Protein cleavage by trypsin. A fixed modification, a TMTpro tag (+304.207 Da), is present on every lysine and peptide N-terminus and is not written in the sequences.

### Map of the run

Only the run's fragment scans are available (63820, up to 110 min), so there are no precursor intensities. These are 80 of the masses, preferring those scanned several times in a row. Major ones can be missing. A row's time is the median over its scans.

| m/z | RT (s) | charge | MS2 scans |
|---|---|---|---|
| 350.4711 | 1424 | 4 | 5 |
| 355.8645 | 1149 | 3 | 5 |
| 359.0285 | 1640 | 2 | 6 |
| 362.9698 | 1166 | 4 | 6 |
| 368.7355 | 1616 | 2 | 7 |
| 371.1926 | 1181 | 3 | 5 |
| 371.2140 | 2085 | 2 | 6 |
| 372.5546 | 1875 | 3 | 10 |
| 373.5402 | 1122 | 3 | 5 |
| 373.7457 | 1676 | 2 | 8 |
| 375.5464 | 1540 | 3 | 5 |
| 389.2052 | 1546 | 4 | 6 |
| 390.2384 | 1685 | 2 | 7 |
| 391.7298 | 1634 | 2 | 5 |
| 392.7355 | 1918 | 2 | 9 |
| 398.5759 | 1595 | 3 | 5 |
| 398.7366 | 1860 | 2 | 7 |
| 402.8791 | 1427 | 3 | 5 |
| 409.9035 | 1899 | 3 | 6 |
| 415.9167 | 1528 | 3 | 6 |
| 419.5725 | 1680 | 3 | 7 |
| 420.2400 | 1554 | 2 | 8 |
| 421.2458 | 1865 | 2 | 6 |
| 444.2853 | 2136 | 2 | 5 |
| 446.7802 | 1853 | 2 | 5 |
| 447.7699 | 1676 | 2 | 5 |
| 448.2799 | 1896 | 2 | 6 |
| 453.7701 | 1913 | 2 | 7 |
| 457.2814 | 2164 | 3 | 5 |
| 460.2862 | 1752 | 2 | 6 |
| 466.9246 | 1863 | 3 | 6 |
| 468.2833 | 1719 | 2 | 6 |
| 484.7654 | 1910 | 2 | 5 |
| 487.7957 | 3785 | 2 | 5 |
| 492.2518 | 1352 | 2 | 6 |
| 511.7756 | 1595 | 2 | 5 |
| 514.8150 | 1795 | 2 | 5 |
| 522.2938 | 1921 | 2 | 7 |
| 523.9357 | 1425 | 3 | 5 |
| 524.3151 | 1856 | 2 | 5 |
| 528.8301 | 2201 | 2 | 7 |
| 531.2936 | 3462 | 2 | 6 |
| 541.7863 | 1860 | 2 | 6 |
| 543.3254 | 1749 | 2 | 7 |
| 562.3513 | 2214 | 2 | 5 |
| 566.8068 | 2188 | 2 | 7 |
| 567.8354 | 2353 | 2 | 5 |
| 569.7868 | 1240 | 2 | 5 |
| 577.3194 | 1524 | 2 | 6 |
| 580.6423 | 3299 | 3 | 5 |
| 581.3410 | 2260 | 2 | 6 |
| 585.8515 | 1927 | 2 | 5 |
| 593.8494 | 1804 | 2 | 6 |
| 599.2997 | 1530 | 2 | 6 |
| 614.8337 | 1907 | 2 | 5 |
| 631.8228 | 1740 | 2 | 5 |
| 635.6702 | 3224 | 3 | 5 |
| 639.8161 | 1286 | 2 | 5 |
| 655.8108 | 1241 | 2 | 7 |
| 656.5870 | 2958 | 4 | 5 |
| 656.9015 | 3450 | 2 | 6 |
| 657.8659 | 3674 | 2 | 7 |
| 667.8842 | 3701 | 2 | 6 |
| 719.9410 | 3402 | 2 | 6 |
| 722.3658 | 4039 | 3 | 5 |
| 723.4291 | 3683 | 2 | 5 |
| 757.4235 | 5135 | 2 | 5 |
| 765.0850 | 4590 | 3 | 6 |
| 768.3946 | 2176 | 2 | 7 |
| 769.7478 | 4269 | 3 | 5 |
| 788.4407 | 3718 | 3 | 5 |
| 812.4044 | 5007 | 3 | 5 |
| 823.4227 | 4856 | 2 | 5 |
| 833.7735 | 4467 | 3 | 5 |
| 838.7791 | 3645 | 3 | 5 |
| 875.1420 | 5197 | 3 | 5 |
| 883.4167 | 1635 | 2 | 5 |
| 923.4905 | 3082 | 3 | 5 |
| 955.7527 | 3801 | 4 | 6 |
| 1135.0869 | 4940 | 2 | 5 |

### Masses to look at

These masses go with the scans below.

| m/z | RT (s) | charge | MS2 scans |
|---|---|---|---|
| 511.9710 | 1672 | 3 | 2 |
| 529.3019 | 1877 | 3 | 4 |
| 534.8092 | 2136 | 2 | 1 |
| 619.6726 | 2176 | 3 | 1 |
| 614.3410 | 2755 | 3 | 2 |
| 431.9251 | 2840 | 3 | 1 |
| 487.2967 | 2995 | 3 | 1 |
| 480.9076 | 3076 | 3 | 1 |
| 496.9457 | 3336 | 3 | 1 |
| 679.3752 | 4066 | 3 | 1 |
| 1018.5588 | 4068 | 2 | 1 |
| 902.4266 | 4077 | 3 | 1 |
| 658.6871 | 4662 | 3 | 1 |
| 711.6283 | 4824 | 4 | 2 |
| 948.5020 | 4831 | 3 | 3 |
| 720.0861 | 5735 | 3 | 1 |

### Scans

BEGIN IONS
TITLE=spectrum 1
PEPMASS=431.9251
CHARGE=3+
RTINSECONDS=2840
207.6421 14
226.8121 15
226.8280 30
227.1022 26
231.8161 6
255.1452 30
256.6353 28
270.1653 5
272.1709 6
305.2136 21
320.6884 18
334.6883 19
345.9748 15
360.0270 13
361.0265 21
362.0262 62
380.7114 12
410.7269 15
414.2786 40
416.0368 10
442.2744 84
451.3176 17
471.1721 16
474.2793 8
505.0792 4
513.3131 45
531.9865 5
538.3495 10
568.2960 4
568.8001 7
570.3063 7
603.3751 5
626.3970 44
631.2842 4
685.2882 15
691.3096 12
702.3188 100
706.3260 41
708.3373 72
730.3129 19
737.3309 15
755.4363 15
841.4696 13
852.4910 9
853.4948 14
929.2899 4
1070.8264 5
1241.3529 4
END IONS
Call: HPEIAGIPR (99%)
Peak labels:
- 255.1452: y2-NH3
- 270.1653: b2 2+
- 272.1709: y2
- 305.2136: intact tag
- 334.6883: b3 2+
- 414.2786: a1
- 442.2744: b1
- 513.3131: y5
- 626.3970: y6
- 755.4363: y7
- 852.4910: b5

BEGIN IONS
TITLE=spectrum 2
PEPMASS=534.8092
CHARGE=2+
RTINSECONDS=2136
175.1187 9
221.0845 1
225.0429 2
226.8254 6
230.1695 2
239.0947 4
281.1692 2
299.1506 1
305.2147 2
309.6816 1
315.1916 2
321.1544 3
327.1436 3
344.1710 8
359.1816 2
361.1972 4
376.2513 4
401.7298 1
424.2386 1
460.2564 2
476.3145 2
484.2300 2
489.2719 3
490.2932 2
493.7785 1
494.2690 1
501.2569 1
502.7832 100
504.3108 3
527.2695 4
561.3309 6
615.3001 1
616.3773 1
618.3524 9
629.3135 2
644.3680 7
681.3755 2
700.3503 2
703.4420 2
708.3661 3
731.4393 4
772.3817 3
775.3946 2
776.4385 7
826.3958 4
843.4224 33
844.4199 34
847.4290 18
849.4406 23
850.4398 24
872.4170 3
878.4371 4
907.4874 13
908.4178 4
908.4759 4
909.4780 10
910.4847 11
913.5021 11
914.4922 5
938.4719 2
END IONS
Call: GQAGIYR (70%) / something unlisted (30%)
Peak labels:
- 175.1187: y1
- 305.2147: intact tag
- 321.1544: y2-NH3
- 490.2932: b2
- 561.3309: b3
- 618.3524: b4
- 703.4420: a5
- 731.4393: b5

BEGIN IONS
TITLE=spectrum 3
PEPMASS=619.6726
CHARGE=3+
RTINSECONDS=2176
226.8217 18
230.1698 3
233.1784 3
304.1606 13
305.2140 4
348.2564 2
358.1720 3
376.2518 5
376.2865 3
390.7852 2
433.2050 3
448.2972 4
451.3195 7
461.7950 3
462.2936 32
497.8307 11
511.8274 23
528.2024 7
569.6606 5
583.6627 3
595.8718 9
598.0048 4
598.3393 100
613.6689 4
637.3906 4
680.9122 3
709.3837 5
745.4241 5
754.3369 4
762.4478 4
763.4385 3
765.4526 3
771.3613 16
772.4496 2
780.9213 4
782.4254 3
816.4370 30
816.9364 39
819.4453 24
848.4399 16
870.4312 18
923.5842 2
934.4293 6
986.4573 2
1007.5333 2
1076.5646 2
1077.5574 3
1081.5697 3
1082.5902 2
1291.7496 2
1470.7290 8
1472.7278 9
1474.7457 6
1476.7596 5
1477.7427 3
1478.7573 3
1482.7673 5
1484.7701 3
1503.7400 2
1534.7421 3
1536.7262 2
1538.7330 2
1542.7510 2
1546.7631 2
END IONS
Call: AKDVPAM[Oxidation]SEER (99%)
Peak labels:
- 304.1606: y2
- 305.2140: intact tag
- 348.2564: a1
- 376.2518: b1
- 433.2050: y3
- 462.2936: b3 2+
- 511.8274: b4 2+
- 595.8718: b6 2+
- 598.3393: parent-CH4SO 3+
- 613.6689: parent-H2O 3+
- 771.3613: y7-CH4SO
- 870.4312: y8-CH4SO
- 923.5842: b3
- 934.4293: y8

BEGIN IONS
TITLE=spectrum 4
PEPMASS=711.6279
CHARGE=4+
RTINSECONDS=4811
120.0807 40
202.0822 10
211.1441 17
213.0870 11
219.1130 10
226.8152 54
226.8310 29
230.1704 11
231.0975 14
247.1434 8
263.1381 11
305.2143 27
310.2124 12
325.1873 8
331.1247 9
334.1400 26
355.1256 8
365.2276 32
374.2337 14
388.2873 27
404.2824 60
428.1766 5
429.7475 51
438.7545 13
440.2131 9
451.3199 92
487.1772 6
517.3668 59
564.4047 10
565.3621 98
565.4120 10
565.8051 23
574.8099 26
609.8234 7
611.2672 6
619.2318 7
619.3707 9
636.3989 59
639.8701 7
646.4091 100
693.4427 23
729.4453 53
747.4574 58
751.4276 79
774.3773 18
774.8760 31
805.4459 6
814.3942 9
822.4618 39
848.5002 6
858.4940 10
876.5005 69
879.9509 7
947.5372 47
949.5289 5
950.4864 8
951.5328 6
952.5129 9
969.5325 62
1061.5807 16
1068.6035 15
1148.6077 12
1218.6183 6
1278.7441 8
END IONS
Call: VLETEANSSTDNPLVFADANK (99%)
Peak labels:
- 120.0807: imm F
- 202.0822: internal NS
- 211.1441: internal PL
- 213.0870: internal ET-H2O
- 219.1130: internal FA
- 231.0975: internal ET
- 247.1434: internal VF
- 305.2143: intact tag
- 310.2124: internal PLV
- 325.1873: internal NPL
- 331.1247: internal TDN
- 334.1400: internal FAD
- 404.2824: b1
- 428.1766: internal TDNP
- 440.2131: internal DNPL
- 451.3199: y1
- 517.3668: b2
- 565.3621: y2
- 619.3707: y3-NH3
- 636.3989: y3
- 639.8701: y9 2+
- 646.4091: b3
- 729.4453: b4-H2O
- 747.4574: b4
- 751.4276: y4
- 822.4618: y5
- 848.5002: a5
- 858.4940: b5-H2O
- 876.5005: b5
- 947.5372: b6
- 952.5129: y6-NH3
- 969.5325: y6
- 1061.5807: b7
- 1068.6035: y7
- 1148.6077: b8
- 1218.6183: b9-NH3
- 1278.7441: y9

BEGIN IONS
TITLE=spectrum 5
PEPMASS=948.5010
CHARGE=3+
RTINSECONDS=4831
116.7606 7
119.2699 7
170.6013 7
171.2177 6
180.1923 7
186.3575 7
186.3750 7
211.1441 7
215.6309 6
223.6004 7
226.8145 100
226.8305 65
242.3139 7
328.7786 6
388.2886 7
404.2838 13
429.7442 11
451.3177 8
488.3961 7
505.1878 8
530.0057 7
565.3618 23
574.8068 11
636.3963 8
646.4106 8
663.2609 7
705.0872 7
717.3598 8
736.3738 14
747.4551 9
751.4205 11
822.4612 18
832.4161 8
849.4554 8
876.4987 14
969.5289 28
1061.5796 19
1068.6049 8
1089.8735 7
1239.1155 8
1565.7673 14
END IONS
Same neutral mass as scan 4, in a different charge state and at about the same time. Shared peaks include that scan's b7, y1, y2, y3, y4, y5, y6 and y7.
Call: VLETEANSSTDNPLVFADANK (99%)
Peak labels:
- 404.2838: b1
- 451.3177: y1
- 565.3618: y2
- 636.3963: y3
- 646.4106: b3
- 747.4551: b4
- 751.4205: y4
- 822.4612: y5
- 876.4987: b5
- 969.5289: y6
- 1061.5796: b7
- 1068.6049: y7
- 1565.7673: b12

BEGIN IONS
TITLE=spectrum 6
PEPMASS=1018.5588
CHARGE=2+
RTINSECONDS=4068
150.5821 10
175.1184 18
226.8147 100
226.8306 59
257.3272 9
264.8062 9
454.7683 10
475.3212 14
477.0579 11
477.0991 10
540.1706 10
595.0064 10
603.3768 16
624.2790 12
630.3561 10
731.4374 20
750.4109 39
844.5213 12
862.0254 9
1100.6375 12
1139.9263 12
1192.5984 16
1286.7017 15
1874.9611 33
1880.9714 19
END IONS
Call: GLQQIQQADVVVYDR (99%)
Peak labels:
- 175.1184: y1
- 475.3212: b2
- 603.3768: b3
- 731.4374: b4
- 750.4109: y6
- 844.5213: b5
- 1100.6375: b7
- 1192.5984: y10
- 1286.7017: b9

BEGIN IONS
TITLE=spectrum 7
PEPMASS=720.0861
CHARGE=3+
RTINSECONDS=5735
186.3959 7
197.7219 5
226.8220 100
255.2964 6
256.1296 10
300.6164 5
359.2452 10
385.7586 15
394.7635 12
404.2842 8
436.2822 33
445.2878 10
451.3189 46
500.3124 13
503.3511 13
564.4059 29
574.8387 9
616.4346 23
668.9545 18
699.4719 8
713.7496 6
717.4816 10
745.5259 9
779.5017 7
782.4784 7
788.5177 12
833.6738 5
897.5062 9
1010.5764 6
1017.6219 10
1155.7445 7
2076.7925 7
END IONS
Call: VVITATQMLDSMIK (99%)
Peak labels:
- 404.2842: b1
- 451.3189: y1
- 503.3511: b2
- 564.4059: y2
- 616.4346: b3
- 699.4719: b4-H2O
- 717.4816: b4
- 782.4784: y4
- 788.5177: b5
- 897.5062: y5
- 1010.5764: y6
- 1017.6219: b7

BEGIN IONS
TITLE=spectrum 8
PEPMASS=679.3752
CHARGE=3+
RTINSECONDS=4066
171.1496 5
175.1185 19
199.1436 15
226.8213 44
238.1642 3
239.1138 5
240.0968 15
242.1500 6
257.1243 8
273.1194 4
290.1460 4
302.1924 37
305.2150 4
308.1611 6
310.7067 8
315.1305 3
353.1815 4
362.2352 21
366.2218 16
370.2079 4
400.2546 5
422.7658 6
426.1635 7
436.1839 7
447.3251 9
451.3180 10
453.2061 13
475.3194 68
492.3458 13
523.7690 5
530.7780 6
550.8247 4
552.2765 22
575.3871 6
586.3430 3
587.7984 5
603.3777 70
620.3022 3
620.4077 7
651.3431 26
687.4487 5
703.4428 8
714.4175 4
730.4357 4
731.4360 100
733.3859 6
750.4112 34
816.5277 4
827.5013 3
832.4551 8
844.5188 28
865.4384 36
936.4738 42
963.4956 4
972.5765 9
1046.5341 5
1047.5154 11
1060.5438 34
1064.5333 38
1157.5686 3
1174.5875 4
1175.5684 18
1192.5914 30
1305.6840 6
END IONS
Same neutral mass as scan 6, in a different charge state and at about the same time. Recurring here: that scan's b2, b3, b4, b5, y1, y6 and y10.
Call: GLQQIQQADVVVYDR (99%)
Peak labels:
- 171.1496: internal VV-CO
- 175.1185: y1
- 199.1436: internal VV
- 242.1500: internal LQ
- 257.1243: internal QQ
- 273.1194: y2-NH3
- 290.1460: y2
- 305.2150: intact tag
- 315.1305: internal QAD
- 362.2352: b1
- 370.2079: internal LQQ
- 436.1839: y3-NH3
- 447.3251: a2
- 453.2061: y3
- 475.3194: b2
- 523.7690: y9-H2O 2+
- 552.2765: y4
- 575.3871: a3
- 587.7984: y10-H2O 2+
- 603.3777: b3
- 651.3431: y5
- 703.4428: a4
- 731.4360: b4
- 733.3859: y6-NH3
- 750.4112: y6
- 816.5277: a5
- 844.5188: b5
- 865.4384: y7
- 936.4738: y8
- 972.5765: b6
- 1047.5154: y9-NH3
- 1064.5333: y9
- 1174.5875: y10-H2O
- 1175.5684: y10-NH3
- 1192.5914: y10
- 1305.6840: y11

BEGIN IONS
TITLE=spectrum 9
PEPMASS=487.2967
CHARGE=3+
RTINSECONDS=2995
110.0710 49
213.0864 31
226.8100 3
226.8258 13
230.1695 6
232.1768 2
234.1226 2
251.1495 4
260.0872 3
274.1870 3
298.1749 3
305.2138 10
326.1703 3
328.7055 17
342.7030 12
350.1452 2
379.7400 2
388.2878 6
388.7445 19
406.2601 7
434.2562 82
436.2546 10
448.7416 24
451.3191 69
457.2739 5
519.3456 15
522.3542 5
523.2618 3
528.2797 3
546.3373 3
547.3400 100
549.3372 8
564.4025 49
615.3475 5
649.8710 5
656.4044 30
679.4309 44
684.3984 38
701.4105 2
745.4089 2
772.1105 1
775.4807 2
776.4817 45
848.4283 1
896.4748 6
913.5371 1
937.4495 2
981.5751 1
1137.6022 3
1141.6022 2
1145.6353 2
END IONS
Call: ELHPDIK (99%)
Peak labels:
- 110.0710: imm H
- 213.0864: internal PD
- 251.1495: internal LH
- 305.2138: intact tag
- 326.1703: internal PDI
- 342.7030: b3 2+
- 350.1452: internal HPD
- 379.7400: y4-H2O 2+
- 388.7445: y4 2+
- 406.2601: a1
- 434.2562: b1
- 448.7416: b5 2+
- 451.3191: y1
- 457.2739: y5 2+
- 519.3456: a2
- 547.3400: b2
- 564.4025: y2
- 656.4044: a3
- 679.4309: y3
- 684.3984: b3
- 776.4817: y4
- 896.4748: b5
- 913.5371: y5

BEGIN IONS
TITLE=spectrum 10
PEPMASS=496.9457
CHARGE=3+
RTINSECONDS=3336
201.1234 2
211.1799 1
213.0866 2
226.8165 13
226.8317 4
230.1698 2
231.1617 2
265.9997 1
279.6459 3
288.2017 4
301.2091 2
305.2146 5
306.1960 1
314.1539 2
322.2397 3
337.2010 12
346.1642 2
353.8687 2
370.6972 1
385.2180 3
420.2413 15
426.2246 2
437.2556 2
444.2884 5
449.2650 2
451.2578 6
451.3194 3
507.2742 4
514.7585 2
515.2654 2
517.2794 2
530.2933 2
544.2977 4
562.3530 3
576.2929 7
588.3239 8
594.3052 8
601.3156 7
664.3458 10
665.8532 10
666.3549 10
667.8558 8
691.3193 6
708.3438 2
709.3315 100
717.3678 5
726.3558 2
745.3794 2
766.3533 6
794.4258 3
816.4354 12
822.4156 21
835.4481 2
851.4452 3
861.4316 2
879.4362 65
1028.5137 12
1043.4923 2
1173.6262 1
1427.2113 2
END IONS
Call: RPDVEWNLR (99%)
Peak labels:
- 231.1617: b1 2+
- 288.2017: y2
- 305.2146: intact tag
- 337.2010: b3 2+
- 385.2180: y3-NH3
- 451.2578: b5 2+
- 514.7585: y8 2+
- 544.2977: b6 2+
- 588.3239: y4
- 601.3156: b7 2+
- 717.3678: y5
- 816.4354: y6
- 1028.5137: y8

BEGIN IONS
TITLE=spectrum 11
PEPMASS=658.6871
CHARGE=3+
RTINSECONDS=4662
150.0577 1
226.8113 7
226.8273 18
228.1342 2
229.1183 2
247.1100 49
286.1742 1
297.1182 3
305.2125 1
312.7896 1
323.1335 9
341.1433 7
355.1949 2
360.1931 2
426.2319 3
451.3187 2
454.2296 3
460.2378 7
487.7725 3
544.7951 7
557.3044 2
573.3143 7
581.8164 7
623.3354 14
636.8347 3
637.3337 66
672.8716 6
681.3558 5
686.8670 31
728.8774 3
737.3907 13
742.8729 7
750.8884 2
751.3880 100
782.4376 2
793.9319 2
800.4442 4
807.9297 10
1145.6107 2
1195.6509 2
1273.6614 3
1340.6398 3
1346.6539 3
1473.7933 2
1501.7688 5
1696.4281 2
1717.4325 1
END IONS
Call: DRPMAVNGQVEILPM (99%)
Peak labels:
- 150.0577: y1
- 228.1342: internal QV
- 229.1183: internal VE
- 247.1100: y2
- 305.2125: intact tag
- 360.1931: y3
- 487.7725: b6 2+
- 544.7951: b7 2+
- 637.3337: b9 2+
- 686.8670: b10 2+
- 742.8729: b11-NH3 2+
- 751.3880: b11 2+
- 807.9297: b12 2+
- 1145.6107: b8
- 1273.6614: b9
- 1501.7688: b11

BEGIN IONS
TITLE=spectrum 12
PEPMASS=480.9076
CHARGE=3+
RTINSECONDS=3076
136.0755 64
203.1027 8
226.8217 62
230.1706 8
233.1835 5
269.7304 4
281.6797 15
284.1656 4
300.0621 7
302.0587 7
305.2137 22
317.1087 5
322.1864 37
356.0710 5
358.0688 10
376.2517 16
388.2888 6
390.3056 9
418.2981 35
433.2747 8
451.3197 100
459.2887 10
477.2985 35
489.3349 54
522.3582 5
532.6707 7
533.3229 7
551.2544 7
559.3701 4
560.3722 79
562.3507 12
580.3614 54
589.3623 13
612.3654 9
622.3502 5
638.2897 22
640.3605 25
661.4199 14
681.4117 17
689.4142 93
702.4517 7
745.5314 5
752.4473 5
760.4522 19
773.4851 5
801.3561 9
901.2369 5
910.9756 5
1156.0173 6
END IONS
Call: ATYYSNDFR (99%)
Peak labels:
- 136.0755: imm Y
- 305.2137: intact tag
- 317.1087: internal SND
- 322.1864: y2
- 376.2517: b1
- 459.2887: b2-H2O
- 477.2985: b2
- 551.2544: y4
- 612.3654: a3
- 622.3502: b3-H2O
- 638.2897: y5
- 640.3605: b3
- 801.3561: y6
Probably mixed in: LAAEATEK, charge 3, m/z 480.96; its peaks: y1 451.3197, b2 489.3349, b3 560.3722, y2 580.3614, y3 681.4117, b4 689.4142, y4 752.4473, b5 760.4522

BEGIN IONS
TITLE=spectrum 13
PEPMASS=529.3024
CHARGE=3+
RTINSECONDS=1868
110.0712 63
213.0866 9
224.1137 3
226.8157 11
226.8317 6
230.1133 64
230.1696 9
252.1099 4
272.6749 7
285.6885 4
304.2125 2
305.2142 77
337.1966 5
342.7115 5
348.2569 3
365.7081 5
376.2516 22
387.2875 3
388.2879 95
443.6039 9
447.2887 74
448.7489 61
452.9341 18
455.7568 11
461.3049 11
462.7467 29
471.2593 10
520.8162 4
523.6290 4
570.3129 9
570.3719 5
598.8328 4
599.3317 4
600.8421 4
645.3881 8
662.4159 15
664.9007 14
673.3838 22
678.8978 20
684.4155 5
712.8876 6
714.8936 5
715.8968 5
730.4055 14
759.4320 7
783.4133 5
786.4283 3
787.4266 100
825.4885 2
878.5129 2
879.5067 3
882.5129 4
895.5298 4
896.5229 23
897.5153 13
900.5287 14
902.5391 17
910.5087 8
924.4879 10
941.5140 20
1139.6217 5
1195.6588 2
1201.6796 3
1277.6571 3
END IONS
Call: AAPEGGHKPN (99%)
Peak labels:
- 110.0712: imm H
- 213.0866: y2-NH3
- 230.1133: y2
- 252.1099: internal GGH
- 305.2142: intact tag
- 348.2569: a1
- 376.2516: b1
- 447.2887: b2
- 448.7489: y6-NH3 2+
- 462.7467: b7 2+
- 523.6290: parent-NH3 3+
- 570.3129: y8 2+
- 570.3719: internal HK
- 645.3881: y3-NH3
- 662.4159: y3
- 673.3838: b4
- 678.8978: b8 2+
- 684.4155: internal GGHK
- 730.4055: b5
- 759.4320: a6
- 787.4266: b6
- 910.5087: internal PEGGHK
- 924.4879: b7
- 1139.6217: y8

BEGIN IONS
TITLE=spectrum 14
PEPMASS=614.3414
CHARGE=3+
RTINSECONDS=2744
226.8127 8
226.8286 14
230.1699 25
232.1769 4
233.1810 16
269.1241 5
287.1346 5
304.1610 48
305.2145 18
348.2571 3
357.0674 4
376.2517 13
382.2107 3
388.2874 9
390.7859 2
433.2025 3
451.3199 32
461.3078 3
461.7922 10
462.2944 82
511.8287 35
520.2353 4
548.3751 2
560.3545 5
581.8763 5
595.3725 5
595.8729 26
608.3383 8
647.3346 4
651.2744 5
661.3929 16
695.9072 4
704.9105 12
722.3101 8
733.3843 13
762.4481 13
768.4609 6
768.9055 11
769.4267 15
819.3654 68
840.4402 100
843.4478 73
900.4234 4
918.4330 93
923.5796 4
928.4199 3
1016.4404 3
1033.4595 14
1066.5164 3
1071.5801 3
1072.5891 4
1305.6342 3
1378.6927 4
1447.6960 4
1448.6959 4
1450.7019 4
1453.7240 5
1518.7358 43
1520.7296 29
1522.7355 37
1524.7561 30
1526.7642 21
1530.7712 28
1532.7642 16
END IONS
Relative to scan 3, the neutral mass is about 15.99 Da lighter. Shared peaks include scan 3's b1, b3, b3 2+, b4 2+, b6 2+, y2 and y3. Moved by the same mass: that scan's y8 to 918.4330.
Call: AKDVPAMSEER (99%)
Peak labels:
- 287.1346: y2-NH3
- 304.1610: y2
- 305.2145: intact tag
- 348.2571: a1
- 376.2517: b1
- 433.2025: y3
- 462.2944: b3 2+
- 511.8287: b4 2+
- 520.2353: y4
- 560.3545: b5 2+
- 595.8729: b6 2+
- 608.3383: parent-H2O 3+
- 651.2744: y5
- 661.3929: b7 2+
- 695.9072: b8-H2O 2+
- 704.9105: b8 2+
- 722.3101: y6
- 733.3843: y10 2+
- 769.4267: b9 2+
- 819.3654: y7
- 900.4234: y8-H2O
- 918.4330: y8
- 923.5796: b3
- 1016.4404: y9-NH3
- 1033.4595: y9

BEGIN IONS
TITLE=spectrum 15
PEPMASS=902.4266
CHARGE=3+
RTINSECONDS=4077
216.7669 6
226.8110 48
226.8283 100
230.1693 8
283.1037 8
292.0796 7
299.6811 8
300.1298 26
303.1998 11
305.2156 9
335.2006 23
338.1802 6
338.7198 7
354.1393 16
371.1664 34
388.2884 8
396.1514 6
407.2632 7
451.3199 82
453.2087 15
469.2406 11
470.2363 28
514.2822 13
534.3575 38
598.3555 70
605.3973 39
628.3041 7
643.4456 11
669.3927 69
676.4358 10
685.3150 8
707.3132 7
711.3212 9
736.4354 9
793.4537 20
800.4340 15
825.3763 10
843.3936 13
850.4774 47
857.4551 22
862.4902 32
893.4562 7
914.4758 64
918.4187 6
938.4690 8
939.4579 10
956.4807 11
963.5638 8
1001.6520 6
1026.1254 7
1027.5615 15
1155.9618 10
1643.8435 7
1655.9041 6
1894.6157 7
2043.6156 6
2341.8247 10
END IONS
Call: not identified

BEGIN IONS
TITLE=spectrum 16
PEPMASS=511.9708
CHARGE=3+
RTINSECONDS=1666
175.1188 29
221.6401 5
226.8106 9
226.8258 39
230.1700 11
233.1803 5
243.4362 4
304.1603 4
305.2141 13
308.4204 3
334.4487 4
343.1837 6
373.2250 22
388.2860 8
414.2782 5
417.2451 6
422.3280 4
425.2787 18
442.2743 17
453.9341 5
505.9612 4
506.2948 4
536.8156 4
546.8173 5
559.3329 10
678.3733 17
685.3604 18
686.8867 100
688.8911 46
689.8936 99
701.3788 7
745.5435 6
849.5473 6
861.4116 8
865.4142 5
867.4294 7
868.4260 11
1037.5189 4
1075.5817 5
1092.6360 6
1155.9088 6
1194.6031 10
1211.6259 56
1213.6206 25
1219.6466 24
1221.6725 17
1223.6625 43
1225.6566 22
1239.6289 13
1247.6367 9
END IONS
Call: HQDKIER (95%)
Peak labels:
- 175.1188: y1
- 221.6401: b1 2+
- 304.1603: y2
- 305.2141: intact tag
- 343.1837: b3 2+
- 414.2782: a1
- 417.2451: y3
- 425.2787: y4 2+
- 442.2743: b1
- 505.9612: parent-H2O 3+
- 506.2948: parent-NH3 3+
- 546.8173: y6 2+
- 559.3329: b4 2+
- 685.3604: b3
- 849.5473: y4
- 1092.6360: y6

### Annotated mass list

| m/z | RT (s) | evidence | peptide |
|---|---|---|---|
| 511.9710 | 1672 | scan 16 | HQDKIER |
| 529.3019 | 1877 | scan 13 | AAPEGGHKPN |
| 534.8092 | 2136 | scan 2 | GQAGIYR (uncertain) |
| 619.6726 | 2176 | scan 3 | AKDVPAM[Oxidation]SEER |
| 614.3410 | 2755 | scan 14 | AKDVPAMSEER |
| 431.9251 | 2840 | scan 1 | HPEIAGIPR |
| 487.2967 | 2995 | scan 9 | ELHPDIK |
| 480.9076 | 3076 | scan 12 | ATYYSNDFR |
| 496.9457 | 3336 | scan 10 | RPDVEWNLR |
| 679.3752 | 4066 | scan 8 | GLQQIQQADVVVYDR |
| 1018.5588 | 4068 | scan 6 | GLQQIQQADVVVYDR |
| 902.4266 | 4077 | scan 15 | unlabelled |
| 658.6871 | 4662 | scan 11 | DRPMAVNGQVEILPM |
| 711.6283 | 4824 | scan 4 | VLETEANSSTDNPLVFADANK |
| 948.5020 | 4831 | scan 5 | VLETEANSSTDNPLVFADANK |
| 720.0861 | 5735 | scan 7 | VVITATQMLDSMIK |